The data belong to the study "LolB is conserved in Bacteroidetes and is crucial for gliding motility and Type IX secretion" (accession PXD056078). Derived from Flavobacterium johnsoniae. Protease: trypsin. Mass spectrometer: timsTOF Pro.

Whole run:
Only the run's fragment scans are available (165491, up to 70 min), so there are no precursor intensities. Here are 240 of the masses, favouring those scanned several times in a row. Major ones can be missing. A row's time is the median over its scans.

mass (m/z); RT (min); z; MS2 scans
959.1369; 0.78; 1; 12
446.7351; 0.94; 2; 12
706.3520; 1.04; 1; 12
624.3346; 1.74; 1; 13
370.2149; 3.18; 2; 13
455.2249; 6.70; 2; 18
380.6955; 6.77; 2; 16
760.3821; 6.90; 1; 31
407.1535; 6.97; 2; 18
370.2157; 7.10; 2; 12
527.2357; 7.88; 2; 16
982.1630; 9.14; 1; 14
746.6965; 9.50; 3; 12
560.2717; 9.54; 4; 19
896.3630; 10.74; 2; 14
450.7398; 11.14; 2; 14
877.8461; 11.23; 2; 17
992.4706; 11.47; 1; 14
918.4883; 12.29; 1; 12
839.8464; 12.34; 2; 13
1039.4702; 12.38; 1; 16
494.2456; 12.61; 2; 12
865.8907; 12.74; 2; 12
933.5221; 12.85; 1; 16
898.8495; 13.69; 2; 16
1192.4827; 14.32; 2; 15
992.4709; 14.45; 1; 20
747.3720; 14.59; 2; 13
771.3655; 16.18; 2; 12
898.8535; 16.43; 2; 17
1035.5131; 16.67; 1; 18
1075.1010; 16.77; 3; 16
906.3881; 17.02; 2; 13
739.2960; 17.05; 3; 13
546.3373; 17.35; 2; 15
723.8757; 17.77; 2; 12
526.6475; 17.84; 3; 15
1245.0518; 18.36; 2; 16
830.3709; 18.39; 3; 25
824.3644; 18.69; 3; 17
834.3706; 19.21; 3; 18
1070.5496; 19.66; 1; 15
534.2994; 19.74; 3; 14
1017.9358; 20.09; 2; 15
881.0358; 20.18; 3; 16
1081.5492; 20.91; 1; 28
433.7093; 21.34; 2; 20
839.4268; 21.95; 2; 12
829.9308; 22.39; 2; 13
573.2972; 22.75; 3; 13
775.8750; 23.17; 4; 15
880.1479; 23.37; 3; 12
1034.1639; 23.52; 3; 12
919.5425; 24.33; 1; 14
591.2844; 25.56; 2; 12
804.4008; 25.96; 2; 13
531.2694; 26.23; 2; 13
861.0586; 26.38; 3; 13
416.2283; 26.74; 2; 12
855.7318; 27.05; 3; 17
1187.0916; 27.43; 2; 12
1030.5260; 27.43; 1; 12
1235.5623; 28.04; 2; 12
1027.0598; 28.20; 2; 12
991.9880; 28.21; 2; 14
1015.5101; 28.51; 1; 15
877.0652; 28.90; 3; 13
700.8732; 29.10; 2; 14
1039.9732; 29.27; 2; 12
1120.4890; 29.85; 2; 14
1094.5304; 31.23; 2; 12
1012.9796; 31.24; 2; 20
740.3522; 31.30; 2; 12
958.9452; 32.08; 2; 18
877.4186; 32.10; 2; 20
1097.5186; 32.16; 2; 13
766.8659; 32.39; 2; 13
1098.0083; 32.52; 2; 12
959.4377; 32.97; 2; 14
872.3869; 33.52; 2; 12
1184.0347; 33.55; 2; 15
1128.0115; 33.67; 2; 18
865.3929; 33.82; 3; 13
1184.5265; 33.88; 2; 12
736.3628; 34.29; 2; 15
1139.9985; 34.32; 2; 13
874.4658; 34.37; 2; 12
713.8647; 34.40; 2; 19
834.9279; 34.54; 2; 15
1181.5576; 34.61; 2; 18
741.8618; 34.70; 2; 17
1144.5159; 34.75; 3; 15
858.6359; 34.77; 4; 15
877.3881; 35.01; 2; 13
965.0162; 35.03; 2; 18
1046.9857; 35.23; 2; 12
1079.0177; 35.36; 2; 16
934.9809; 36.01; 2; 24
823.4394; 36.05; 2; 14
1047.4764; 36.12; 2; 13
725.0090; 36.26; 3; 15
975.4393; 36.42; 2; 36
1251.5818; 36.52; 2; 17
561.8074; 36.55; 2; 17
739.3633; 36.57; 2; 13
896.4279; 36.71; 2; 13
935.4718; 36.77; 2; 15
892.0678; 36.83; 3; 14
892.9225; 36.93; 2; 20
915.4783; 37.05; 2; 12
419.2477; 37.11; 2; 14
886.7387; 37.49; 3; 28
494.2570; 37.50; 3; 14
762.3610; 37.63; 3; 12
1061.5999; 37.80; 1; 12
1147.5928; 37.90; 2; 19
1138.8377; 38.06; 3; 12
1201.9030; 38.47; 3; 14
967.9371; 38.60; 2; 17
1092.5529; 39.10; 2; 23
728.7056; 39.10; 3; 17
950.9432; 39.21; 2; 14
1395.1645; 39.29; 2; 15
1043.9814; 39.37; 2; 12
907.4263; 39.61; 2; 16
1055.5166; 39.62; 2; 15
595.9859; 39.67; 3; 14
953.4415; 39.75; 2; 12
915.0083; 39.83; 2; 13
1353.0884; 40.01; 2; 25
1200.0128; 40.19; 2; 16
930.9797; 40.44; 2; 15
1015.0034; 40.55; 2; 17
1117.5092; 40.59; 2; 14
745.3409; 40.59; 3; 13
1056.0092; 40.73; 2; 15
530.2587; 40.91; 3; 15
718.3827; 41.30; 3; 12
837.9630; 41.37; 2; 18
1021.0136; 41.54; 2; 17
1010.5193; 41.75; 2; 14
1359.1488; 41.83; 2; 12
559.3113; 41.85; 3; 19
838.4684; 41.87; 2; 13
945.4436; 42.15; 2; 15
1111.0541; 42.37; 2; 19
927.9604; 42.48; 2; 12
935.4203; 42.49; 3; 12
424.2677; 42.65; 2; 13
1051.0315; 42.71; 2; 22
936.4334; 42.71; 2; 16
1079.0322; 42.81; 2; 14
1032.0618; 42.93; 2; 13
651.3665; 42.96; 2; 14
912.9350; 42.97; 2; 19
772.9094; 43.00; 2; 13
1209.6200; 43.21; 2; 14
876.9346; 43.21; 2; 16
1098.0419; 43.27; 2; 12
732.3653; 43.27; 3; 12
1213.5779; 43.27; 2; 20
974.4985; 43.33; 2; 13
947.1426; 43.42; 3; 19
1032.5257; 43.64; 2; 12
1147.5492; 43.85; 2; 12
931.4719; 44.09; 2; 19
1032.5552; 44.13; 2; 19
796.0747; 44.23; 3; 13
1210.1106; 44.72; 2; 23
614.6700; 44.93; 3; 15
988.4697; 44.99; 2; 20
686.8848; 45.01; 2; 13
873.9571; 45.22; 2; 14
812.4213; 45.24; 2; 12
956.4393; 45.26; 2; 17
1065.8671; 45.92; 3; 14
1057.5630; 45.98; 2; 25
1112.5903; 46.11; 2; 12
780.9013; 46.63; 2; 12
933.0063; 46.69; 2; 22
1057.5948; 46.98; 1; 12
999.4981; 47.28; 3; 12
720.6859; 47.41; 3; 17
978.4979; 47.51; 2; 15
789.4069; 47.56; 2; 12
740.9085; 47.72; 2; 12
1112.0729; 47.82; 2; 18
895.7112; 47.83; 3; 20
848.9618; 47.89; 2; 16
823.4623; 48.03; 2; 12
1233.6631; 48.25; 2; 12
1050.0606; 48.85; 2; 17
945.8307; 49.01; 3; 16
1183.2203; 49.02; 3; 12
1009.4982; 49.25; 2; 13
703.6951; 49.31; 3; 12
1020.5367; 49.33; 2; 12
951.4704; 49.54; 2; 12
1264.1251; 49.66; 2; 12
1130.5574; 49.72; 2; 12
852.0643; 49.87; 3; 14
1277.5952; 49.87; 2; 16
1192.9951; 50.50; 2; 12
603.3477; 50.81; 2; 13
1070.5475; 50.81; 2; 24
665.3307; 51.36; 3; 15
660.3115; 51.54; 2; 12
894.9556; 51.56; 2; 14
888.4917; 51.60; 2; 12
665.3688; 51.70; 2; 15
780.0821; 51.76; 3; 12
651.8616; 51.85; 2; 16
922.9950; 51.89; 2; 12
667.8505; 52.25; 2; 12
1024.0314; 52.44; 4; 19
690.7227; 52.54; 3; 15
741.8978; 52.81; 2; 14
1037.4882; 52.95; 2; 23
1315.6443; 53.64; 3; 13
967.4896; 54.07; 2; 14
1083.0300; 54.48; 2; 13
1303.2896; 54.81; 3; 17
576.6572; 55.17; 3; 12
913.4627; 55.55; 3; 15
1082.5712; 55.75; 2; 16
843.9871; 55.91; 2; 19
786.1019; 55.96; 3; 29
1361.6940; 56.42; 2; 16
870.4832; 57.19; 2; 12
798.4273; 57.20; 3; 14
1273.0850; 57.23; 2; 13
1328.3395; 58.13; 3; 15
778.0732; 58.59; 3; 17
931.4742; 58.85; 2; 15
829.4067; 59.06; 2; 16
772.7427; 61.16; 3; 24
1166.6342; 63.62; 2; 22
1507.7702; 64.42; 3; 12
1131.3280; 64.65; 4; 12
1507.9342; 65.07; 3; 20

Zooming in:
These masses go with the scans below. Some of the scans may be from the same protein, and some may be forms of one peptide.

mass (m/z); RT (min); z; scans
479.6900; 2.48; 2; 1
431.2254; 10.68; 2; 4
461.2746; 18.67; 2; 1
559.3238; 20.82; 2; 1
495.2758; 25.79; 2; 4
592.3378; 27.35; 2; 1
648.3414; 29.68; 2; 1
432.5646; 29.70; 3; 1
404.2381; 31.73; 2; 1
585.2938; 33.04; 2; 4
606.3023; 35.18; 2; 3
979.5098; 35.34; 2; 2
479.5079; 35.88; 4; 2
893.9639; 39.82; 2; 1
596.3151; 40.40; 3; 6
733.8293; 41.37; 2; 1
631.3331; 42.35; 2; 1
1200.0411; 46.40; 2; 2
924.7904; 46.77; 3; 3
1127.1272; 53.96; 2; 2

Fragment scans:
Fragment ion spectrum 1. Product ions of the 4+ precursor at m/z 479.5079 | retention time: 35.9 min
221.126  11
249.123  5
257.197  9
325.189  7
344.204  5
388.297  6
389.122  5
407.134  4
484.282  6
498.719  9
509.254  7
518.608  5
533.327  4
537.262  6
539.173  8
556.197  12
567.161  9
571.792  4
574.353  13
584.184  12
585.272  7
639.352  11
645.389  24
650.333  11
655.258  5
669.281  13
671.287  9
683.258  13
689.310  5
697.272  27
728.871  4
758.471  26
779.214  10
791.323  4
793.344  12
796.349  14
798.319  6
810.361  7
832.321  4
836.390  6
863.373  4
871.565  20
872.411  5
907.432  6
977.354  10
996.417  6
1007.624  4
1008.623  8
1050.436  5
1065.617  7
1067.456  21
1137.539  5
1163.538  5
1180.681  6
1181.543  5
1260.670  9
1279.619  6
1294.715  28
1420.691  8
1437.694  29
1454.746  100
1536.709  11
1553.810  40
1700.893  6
Annotation: 388.297: y(3)+ +IKK | 574.353: y(5)+ +DA | 645.389: y(6)+ +A | 758.471: y(7)+ +I | 871.565: y(8)+ +L | 1008.623: y(9)+ +H | 533.327: y(10)++ +G | 1180.681: y(11)+ +D | 1294.715: y(12)+ +N | 1454.746: y(13)+ +C[+57.0215] | 1553.810: y(14)+ +V | 518.608: y(14)+++ | 1700.893: y(15)+ +F | 257.197: y(2)-H2O+ | 639.352: y(12)-NH3++ | 1437.694: y(13)-NH3+ | 249.123: TF internal
Interpretation: ITFVC[+57.0215]NDGHLIADAIKK
Confidence in the match: firm, 99%
Not ruled out: none in contention

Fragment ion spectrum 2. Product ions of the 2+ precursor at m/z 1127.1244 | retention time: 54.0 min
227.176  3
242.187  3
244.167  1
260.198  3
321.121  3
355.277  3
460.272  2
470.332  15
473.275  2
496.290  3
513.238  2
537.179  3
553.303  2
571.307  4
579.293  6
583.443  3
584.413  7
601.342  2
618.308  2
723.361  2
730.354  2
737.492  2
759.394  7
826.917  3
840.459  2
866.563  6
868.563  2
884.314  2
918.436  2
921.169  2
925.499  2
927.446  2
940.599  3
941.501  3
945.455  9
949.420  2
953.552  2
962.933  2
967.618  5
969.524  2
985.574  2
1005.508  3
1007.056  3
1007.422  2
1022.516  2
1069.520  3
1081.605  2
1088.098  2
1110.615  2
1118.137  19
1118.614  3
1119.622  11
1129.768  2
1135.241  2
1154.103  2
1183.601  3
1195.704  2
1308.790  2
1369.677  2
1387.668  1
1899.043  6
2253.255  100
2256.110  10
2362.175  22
Annotation: 244.167: y(2)+ +KP | 470.332: y(4)+ +IL | 866.563: y(8)+ | 967.618: y(9)+ +T | 1195.704: y(11)+ +NN | 1308.790: y(12)+ +L | 227.176: b(2)+ +LI | 571.307: b(5)+ +ESQ | 759.394: b(7)+ +ST | 945.455: b(8)+ +W | 1387.668: b(12)+ | 553.303: b(5)-H2O+ | 927.446: b(8)-H2O+ | 1369.677: b(12)-H2O+ | 1118.137: precursor-H2O++ | 1118.614: precursor-NH3++ | 2253.255: precursor+
Interpretation: LIESQSTWLNNTPSVLILKP
Confidence in the match: good, 90%
Not ruled out: none in contention

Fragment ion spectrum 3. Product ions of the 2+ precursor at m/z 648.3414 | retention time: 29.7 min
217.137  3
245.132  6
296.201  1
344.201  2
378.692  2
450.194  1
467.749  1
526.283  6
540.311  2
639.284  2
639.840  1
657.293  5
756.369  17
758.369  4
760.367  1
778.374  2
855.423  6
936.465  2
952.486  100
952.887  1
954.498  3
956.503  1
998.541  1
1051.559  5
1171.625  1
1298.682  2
Annotation: 657.293: y(5)+ | 756.369: y(6)+ +V | 378.692: y(6)++ | 855.423: y(7)+ +V | 952.486: y(8)+ +P | 1051.559: y(9)+ +V | 526.283: y(9)++ | 245.132: b(2)+ +ML | 344.201: b(3)+ +V | 540.311: b(5)+ +PV | 639.284: y(5)-H2O+ | 467.749: y(8)-H2O++ | 217.137: a(2)+ | 639.840: precursor-NH3++
Interpretation: MLVPVVEESHR
Confidence in the match: firm, 99%
Not ruled out: none in contention

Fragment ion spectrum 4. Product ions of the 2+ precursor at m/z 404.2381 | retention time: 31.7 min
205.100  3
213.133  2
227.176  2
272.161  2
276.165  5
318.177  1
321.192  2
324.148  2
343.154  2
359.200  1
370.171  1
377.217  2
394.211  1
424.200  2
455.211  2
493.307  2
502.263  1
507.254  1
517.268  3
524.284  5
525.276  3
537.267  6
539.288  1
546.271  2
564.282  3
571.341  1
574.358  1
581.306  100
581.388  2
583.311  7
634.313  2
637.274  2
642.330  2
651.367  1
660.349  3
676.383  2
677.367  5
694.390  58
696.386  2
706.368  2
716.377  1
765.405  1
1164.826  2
Annotation: 276.165: y(2)+ +TR | 377.217: y(3)+ +T | 524.284: y(4)+ +F | 581.306: y(5)+ +G | 694.390: y(6)+ +L | 227.176: b(2)+ +IL | 507.254: y(4)-NH3+ | 564.282: y(5)-NH3+ | 676.383: y(6)-H2O+ | 677.367: y(6)-NH3+
Interpretation: ILGFTTR
Confidence in the match: firm, 99%
Not ruled out: none in contention

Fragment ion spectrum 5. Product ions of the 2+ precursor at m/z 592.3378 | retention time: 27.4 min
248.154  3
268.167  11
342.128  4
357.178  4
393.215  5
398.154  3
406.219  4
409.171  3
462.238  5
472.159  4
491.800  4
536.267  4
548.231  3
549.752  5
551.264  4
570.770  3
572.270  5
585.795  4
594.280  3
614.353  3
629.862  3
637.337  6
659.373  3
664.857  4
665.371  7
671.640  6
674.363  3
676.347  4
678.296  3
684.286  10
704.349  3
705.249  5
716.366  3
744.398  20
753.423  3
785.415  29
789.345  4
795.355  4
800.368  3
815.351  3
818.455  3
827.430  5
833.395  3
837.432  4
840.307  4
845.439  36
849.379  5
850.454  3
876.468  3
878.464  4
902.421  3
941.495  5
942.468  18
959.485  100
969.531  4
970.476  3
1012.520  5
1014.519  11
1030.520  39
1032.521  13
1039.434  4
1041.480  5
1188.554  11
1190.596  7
Annotation: 785.415: y(7)+ | 393.215: y(7)++ | 969.531: y(9)+ +AI | 753.423: b(7)+ | 268.167: b(3)-H2O+
Interpretation: ITAIPQEIGNK
Confidence in the match: good, 90%
Not ruled out: none in contention

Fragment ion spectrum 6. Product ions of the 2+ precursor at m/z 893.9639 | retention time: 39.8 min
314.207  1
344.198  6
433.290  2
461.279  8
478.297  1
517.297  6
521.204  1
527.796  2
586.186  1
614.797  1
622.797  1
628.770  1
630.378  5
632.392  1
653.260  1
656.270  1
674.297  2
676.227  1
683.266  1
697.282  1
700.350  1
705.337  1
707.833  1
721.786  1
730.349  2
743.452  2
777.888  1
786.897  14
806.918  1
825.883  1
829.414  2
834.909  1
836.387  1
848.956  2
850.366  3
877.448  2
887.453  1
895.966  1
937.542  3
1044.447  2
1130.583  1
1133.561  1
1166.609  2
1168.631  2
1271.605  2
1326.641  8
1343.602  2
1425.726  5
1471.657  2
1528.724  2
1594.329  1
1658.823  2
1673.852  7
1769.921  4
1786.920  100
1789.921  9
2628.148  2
Against scan 1, this peptide measures about 128.09 Da lighter. Shifted by that mass: that scan's y(6)+ to 517.297 (y(5)+ here), y(7)+ to 630.378 (y(6)+ here), y(12)+ to 1166.609 (y(11)+ here), y(13)+ to 1326.641 (y(12)+ here), y(14)+ to 1425.726 (y(13)+ here).
Annotation: 517.297: y(5)+ | 630.378: y(6)+ +I | 743.452: y(7)+ +L | 937.542: y(9)+ +GH | 1166.609: y(11)+ +ND | 1326.641: y(12)+ +C[+57.0215] | 1425.726: y(13)+ +V | 786.897: y(14)++ +F | 1673.852: y(15)+ +T | 461.279: b(4)+ | 850.366: b(7)+ +C[+57.0215]ND | 1044.447: b(9)+ +GH | 314.207: y(3)-NH3+ | 777.888: y(14)-H2O++ | 344.198: b(3)-H2O+
Interpretation: ITFVC[+57.0215]NDGHLIADAIK
Confidence in the match: firm, 99%
Not ruled out: none in contention

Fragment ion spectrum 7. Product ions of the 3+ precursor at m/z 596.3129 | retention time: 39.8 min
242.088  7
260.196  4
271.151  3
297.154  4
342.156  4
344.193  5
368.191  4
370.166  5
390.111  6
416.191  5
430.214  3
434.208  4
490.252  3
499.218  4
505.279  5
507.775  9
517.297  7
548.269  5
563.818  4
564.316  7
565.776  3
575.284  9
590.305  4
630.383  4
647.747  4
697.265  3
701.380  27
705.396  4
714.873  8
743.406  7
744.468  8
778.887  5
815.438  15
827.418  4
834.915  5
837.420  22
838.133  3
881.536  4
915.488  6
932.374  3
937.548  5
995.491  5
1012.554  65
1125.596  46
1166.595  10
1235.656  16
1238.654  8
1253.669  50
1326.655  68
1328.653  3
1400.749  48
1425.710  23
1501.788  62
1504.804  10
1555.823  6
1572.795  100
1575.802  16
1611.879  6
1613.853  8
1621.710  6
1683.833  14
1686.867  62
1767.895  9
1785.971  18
Same neutral mass as scan 6, at another charge and at about the same time. Shared peaks include that scan's y(5)+, y(6)+, y(9)+, y(11)+, y(12)+ and y(13)+.
Annotation: 260.196: y(2)+ +IK | 517.297: y(5)+ +ADA | 630.383: y(6)+ +I | 937.548: y(9)+ +GHL | 1166.595: y(11)+ +ND | 1326.655: y(12)+ +C[+57.0215] | 1425.710: y(13)+ +V | 1572.795: y(14)+ +F | 837.420: y(15)++ +T | 344.193: b(3)-H2O+ | 590.305: precursor-H2O+++ | 390.111: C[+57.0215]ND internal
Interpretation: ITFVC[+57.0215]NDGHLIADAIK
Confidence in the match: firm, 99%
Not ruled out: none in contention
Probably mixed in: VGGATFQIPMQIRPDR, charge 3, m/z 595.98; its peaks: 915.488: y(7)+ | 1400.749: y(11)+ | 1501.788: y(12)+ | 1686.867: y(15)+

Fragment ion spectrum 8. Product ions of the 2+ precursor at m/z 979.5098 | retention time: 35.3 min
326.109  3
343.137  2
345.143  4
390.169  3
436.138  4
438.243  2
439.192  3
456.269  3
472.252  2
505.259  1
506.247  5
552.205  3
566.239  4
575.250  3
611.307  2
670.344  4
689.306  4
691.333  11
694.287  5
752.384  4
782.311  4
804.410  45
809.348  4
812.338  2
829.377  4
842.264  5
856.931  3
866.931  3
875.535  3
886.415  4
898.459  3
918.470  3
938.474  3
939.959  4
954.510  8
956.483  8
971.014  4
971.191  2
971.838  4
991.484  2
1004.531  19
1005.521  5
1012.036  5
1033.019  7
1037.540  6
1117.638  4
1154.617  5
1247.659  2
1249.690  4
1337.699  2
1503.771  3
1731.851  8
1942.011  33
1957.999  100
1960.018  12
Annotation: 505.259: y(5)+ | 691.333: y(7)+ +DA | 804.410: y(8)+ +L | 1004.531: y(10)+ +TV | 1503.771: y(15)+ | 752.384: y(15)++ | 1731.851: y(17)+ +NN | 954.510: b(9)+ | 1154.617: b(11)+ +TV | 438.243: b(4)-NH3+ | 1037.540: b(10)-H2O+ | 1249.690: b(12)-H2O+ | 971.014: precursor-NH3++ | 343.137: NNN internal
Interpretation: LINNNGSQITVLDASGDVK
Confidence in the match: good, 90%
Not ruled out: none in contention

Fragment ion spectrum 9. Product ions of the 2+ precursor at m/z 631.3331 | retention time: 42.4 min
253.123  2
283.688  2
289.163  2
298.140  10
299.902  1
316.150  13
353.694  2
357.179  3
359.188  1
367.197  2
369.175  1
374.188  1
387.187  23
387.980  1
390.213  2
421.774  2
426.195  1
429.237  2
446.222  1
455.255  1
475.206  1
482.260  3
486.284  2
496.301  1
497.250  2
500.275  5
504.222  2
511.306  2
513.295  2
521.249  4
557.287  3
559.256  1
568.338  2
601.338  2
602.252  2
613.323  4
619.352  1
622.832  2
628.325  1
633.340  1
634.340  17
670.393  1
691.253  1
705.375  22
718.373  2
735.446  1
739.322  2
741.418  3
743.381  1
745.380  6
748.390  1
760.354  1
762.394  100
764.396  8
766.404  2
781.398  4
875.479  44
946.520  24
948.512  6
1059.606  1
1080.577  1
Annotation: 390.213: y(3)+ +NTR | 521.249: y(4)+ +M | 634.340: y(5)+ +L | 705.375: y(6)+ +A | 762.394: y(7)+ +G | 875.479: y(8)+ +I | 946.520: y(9)+ +A | 1059.606: y(10)+ +L | 316.150: b(3)+ +DSL | 387.187: b(4)+ +A | 500.275: b(5)+ +I | 557.287: b(6)+ +G | 628.325: b(7)+ +A | 741.418: b(8)+ +L | 504.222: y(4)-NH3+ | 745.380: y(7)-NH3+ | 429.237: y(8)-H2O++ | 298.140: b(3)-H2O+ | 369.175: b(4)-H2O+ | 482.260: b(5)-H2O+
Interpretation: DSLAIGALMNTR
Confidence in the match: firm, 99%
Not ruled out: none in contention

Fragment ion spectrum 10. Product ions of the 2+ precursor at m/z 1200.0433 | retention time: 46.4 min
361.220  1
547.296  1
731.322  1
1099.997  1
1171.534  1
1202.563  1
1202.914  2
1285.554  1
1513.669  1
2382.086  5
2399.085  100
Annotation: 361.220: y(3)+ +SVR | 547.296: y(4)+ +W | 1285.554: y(10)+ | 1099.997: y(19)++ | 731.322: b(7)+ | 2399.085: precursor+
Interpretation: SIGTNEEGVQVSEMDFEWSVR
Confidence in the match: good, 90%
Not ruled out: none in contention

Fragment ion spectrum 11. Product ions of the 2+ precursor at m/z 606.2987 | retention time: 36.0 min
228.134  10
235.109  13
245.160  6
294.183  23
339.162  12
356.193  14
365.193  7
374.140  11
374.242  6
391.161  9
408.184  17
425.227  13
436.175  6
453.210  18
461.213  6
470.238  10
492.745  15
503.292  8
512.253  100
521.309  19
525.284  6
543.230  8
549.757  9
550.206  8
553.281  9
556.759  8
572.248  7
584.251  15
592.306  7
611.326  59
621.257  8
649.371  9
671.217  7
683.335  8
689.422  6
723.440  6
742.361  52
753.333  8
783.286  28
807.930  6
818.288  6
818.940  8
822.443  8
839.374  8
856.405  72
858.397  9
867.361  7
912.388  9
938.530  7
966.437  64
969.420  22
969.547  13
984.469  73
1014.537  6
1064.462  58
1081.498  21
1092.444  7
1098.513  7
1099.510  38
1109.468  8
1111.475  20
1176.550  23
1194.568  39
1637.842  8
Annotation: 294.183: y(2)+ +FK | 425.227: y(3)+ +M | 512.253: y(4)+ +S | 611.326: y(5)+ +V | 742.361: y(6)+ +M | 856.405: y(7)+ +N | 984.469: y(8)+ +Q | 492.745: y(8)++ | 1098.513: y(9)+ +N | 549.757: y(9)++ | 228.134: b(2)+ +LN | 356.193: b(3)+ +Q | 470.238: b(4)+ +N | 839.374: y(7)-NH3+ | 966.437: y(8)-H2O+ | 1081.498: y(9)-NH3+ | 339.162: b(3)-NH3+ | 453.210: b(4)-NH3+ | 584.251: b(5)-NH3+
Interpretation: LNQNMVSMFK
Confidence in the match: firm, 99%
Not ruled out: none in contention

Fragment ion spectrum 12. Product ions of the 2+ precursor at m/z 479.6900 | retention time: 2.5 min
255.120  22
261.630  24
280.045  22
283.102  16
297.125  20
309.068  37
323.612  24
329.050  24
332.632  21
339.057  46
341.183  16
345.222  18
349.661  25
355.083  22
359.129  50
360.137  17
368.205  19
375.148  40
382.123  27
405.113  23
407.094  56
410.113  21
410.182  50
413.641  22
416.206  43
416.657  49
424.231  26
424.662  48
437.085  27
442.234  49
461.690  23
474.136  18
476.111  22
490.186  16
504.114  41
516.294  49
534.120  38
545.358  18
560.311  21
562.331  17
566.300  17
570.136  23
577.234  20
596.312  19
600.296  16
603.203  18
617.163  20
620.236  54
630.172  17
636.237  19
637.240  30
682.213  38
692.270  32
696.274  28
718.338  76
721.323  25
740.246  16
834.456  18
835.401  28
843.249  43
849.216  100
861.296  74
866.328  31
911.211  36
Annotation: none
Interpretation: no confident match

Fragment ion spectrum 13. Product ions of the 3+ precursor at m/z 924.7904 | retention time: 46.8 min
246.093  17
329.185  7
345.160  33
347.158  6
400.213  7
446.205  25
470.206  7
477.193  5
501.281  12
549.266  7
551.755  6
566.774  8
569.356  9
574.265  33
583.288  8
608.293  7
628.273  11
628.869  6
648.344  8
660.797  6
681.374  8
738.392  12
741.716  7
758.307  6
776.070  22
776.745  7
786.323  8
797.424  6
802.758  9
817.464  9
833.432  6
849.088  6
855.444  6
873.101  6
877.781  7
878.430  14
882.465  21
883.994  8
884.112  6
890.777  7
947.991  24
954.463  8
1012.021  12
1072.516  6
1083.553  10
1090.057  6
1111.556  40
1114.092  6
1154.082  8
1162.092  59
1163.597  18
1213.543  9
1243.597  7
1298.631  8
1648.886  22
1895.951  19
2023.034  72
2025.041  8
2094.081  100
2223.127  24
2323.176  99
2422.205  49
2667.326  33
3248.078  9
Annotation: none
Interpretation: not identified

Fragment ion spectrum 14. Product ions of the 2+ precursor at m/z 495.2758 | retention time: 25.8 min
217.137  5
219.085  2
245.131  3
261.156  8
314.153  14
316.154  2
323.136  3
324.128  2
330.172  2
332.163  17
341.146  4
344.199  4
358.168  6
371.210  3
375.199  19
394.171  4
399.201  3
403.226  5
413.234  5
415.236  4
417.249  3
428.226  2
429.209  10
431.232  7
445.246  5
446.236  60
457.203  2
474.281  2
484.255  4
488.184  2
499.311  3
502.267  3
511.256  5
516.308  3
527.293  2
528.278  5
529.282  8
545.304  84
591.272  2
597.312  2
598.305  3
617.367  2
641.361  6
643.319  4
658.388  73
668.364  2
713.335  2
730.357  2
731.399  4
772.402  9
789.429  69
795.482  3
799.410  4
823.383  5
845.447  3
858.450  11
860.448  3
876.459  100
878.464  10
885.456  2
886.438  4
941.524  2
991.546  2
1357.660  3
Annotation: 261.156: y(2)+ +NK | 375.199: y(3)+ +N | 446.236: y(4)+ +A | 545.304: y(5)+ +V | 658.388: y(6)+ +L | 789.429: y(7)+ +M | 876.459: y(8)+ +S | 332.163: b(3)+ +ISM | 445.246: b(4)+ +L | 358.168: y(3)-NH3+ | 428.226: y(4)-H2O+ | 429.209: y(4)-NH3+ | 528.278: y(5)-NH3+ | 641.361: y(6)-NH3+ | 772.402: y(7)-NH3+ | 858.450: y(8)-H2O+ | 314.153: b(3)-H2O+ | 217.137: ML-CO internal | 245.131: ML internal | 344.199: MLV internal | 399.201: VANN internal | 415.236: MLVA internal | 431.232: SMLV internal
Interpretation: ISMLVANNK
Confidence in the match: firm, 99%
Not ruled out: none in contention

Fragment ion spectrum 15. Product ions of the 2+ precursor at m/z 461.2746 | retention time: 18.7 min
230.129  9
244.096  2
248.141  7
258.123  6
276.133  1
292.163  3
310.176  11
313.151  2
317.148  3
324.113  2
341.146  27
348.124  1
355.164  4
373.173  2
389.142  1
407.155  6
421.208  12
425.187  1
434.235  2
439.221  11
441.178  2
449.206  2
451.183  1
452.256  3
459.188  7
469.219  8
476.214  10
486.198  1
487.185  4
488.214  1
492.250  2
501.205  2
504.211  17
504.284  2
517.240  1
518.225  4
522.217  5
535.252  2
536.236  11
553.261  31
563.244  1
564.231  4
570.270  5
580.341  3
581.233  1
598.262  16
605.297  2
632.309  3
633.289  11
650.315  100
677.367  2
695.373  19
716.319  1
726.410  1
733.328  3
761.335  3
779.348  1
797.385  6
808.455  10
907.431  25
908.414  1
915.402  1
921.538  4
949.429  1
Annotation: 452.256: y(4)+ | 580.341: y(5)+ +K | 695.373: y(6)+ +D | 808.455: y(7)+ +I | 434.235: y(4)-H2O+ | 677.367: y(6)-H2O+ | 921.538: precursor+
Interpretation: LIDKFTGK
Confidence in the match: fair, 80%
Not ruled out: none in contention

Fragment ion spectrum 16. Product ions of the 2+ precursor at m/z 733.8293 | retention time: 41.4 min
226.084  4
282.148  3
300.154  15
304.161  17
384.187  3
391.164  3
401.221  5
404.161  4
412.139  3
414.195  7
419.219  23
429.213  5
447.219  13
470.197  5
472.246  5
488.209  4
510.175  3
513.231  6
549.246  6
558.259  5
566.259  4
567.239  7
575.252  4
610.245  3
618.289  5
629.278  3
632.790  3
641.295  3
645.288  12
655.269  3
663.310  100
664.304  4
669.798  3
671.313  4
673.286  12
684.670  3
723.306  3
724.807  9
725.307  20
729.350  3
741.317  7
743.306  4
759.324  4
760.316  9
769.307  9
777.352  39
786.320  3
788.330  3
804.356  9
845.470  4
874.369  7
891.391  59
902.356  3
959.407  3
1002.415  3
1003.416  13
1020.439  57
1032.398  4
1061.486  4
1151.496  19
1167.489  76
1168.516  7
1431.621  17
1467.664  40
Annotation: 304.161: y(2)+ +ER | 566.259: y(4)+ +FD | 663.310: y(5)+ +P | 777.352: y(6)+ +N | 891.391: y(7)+ +N | 1020.439: y(8)+ +E | 1167.489: y(9)+ +F | 300.154: b(3)+ +EGL | 447.219: b(4)+ +F | 804.356: b(7)+ +ENN | 645.288: y(5)-H2O+ | 760.316: y(6)-NH3+ | 874.369: y(7)-NH3+ | 1002.415: y(8)-H2O+ | 1003.416: y(8)-NH3+ | 575.252: y(9)-H2O++ | 282.148: b(3)-H2O+ | 429.213: b(4)-H2O+ | 558.259: b(5)-H2O+ | 673.286: b(6)-NH3+ | 725.307: precursor-NH3++ | 391.164: FEN internal
Interpretation: EGLFENNPFDER
Confidence in the match: firm, 99%
Not ruled out: none in contention

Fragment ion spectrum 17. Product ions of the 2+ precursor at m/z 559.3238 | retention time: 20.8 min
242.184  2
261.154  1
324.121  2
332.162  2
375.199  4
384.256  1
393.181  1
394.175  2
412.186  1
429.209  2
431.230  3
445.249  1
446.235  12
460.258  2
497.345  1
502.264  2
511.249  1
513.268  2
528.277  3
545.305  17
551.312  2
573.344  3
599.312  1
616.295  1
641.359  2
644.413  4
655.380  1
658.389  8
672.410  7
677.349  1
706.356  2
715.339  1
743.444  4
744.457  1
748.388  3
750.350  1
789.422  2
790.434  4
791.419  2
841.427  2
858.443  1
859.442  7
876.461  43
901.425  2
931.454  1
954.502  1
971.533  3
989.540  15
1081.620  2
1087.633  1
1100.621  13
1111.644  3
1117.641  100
Compared with scan 14, this peptide measures about 128.10 Da heavier. Shared peaks include scan 14's y(2)+, y(3)+, y(4)+, y(5)+, y(6)+, y(7)+ and y(8)+. Moved by the same mass: scan 14's b(3)+ to 460.258 (b(4)+ here), b(4)+ to 573.344 (b(5)+ here).
Annotation: 261.154: y(2)+ +NK | 375.199: y(3)+ +N | 446.235: y(4)+ +A | 545.305: y(5)+ +V | 658.389: y(6)+ +L | 789.422: y(7)+ +M | 876.461: y(8)+ +S | 989.540: y(9)+ +I | 242.184: b(2)+ +KI | 460.258: b(4)+ +SM | 573.344: b(5)+ +L | 672.410: b(6)+ +V | 743.444: b(7)+ +A | 971.533: b(9)+ +NN | 429.209: y(4)-NH3+ | 528.277: y(5)-NH3+ | 641.359: y(6)-NH3+ | 858.443: y(8)-H2O+ | 859.442: y(8)-NH3+ | 655.380: b(6)-NH3+ | 954.502: b(9)-NH3+ | 644.413: a(6)+ | 1117.641: precursor+ | 332.162: ISM internal | 431.230: SMLV internal | 445.249: ISML internal
Interpretation: KISMLVANNK
Confidence in the match: firm, 99%
Not ruled out: none in contention

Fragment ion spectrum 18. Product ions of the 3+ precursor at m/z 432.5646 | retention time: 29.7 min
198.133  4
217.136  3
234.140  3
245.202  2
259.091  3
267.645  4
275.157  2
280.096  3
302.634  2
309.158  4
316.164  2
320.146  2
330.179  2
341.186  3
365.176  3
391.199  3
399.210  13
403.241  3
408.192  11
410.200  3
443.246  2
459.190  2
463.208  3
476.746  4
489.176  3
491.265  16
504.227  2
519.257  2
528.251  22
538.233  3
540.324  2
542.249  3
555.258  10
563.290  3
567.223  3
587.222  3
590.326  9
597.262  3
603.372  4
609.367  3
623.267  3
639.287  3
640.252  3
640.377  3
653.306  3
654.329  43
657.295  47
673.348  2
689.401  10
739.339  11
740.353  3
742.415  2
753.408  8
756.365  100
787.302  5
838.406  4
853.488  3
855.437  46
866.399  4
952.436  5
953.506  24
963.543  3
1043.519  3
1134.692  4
The same neutral mass as scan 3, at another charge and at about the same time. The peaks in common include that scan's b(5)+, y(5)+, y(6)+ and y(7)+.
Annotation: 399.210: y(3)+ +SHR | 528.251: y(4)+ +E | 657.295: y(5)+ +E | 756.365: y(6)+ +V | 855.437: y(7)+ +V | 476.746: y(8)++ +P | 540.324: b(5)+ | 639.287: y(5)-H2O+ | 320.146: y(5)-H2O++ | 739.339: y(6)-NH3+ | 838.406: y(7)-NH3+ | 217.136: a(2)+ | 259.091: EE internal
Interpretation: MLVPVVEESHR
Confidence in the match: firm, 99%
Not ruled out: none in contention

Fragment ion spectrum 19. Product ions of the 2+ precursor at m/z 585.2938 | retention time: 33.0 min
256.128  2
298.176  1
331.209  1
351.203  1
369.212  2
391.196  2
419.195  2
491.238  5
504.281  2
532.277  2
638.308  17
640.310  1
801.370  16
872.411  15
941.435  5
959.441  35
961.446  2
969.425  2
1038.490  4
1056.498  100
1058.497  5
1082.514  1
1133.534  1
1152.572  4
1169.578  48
Annotation: 331.209: y(3)+ +GVR | 491.238: y(4)+ +C[+57.0215] | 638.308: y(5)+ +F | 801.370: y(6)+ +Y | 872.411: y(7)+ +A | 959.441: y(8)+ +S | 1056.498: y(9)+ +P | 298.176: b(3)+ +LPS | 369.212: b(4)+ +A | 532.277: b(5)+ +Y | 941.435: y(8)-H2O+ | 1038.490: y(9)-H2O+ | 351.203: b(4)-H2O+ | 504.281: a(5)+ | 1169.578: precursor+ | 256.128: PSA internal | 419.195: PSAY internal
Interpretation: LPSAYFC[+57.0215]GVR
Confidence in the match: firm, 99%
Not ruled out: none in contention

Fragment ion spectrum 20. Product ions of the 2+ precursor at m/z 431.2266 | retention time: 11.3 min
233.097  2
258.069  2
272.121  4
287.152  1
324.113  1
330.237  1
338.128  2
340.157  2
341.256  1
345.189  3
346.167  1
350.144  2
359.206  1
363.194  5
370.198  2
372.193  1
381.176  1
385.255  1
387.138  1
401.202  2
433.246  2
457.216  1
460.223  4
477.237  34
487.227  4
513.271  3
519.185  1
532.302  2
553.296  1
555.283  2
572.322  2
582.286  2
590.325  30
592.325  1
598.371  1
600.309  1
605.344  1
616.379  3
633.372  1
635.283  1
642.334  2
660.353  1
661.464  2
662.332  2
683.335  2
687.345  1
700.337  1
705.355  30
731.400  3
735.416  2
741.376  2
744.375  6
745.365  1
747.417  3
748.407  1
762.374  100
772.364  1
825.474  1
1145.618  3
Annotation: 363.194: y(3)+ +STR | 477.237: y(4)+ +N | 590.325: y(5)+ +L | 705.355: y(6)+ +D | 762.374: y(7)+ +G | 272.121: b(3)+ +VGD | 345.189: y(3)-H2O+ | 346.167: y(3)-NH3+ | 460.223: y(4)-NH3+ | 572.322: y(5)-H2O+ | 287.152: y(5)-NH3++ | 687.345: y(6)-H2O+ | 744.375: y(7)-H2O+
Interpretation: VGDLNSTR
Confidence in the match: firm, 99%
Not ruled out: none in contention

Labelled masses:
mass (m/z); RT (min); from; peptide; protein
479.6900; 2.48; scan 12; unlabelled; -
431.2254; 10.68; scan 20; VGDLNSTR; Transporter, CPA2 family (A0A1M5TER6)
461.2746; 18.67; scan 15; LIDKFTGK (uncertain); Transporter, CPA2 family (A0A1M5TER6), if the peptide is right
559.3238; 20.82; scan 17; KISMLVANNK; Thioesterase (A0A1M5KQW3)
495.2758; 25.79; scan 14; ISMLVANNK; Thioesterase (A0A1M5KQW3)
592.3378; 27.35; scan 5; ITAIPQEIGNK; Transporter, CPA2 family (A0A1M5TER6)
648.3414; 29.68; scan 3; MLVPVVEESHR; Transporter, CPA2 family (A0A1M5TER6)
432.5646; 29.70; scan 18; MLVPVVEESHR; Transporter, CPA2 family (A0A1M5TER6)
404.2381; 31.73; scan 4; ILGFTTR; Transporter, CPA2 family (A0A1M5TER6)
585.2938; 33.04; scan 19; LPSAYFC[+57.0215]GVR; Thioesterase (A0A1M5KQW3)
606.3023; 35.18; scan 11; LNQNMVSMFK; Transporter, CPA2 family (A0A1M5TER6)
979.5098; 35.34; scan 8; LINNNGSQITVLDASGDVK; Transporter, CPA2 family (A0A1M5TER6)
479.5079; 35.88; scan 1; ITFVC[+57.0215]NDGHLIADAIKK; Thioesterase (A0A1M5KQW3)
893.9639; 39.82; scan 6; ITFVC[+57.0215]NDGHLIADAIK; Thioesterase (A0A1M5KQW3)
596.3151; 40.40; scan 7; ITFVC[+57.0215]NDGHLIADAIK; Thioesterase (A0A1M5KQW3)
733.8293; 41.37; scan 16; EGLFENNPFDER; Transporter, CPA2 family (A0A1M5TER6)
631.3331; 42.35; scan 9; DSLAIGALMNTR; Transporter, CPA2 family (A0A1M5TER6)
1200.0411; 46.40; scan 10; SIGTNEEGVQVSEMDFEWSVR; Thioesterase (A0A1M5KQW3)
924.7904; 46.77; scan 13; unlabelled; -
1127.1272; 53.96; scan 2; LIESQSTWLNNTPSVLILKP; Transporter, CPA2 family (A0A1M5TER6)

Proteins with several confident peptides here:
- Scans 1, 6, 7, 10, 14, 17 and 19: 6 peptides of Thioesterase (SAMN05444388_103175, A0A1M5KQW3). These scans cover residues 16-25, 78-87, 98-114 and 128-148 of its 150 residues.
- Scans 2, 3, 4, 5, 8, 9, 11, 16, 18 and 20: 9 peptides of Transporter, CPA2 family (SAMN05444388_11199, A0A1M5TER6). These scans cover residues 282-289, 405-416, 467-477, 535-555, 593-599, 614-625, 670-688 and 737-756 of its 756 residues. Scan 15 may belong here too.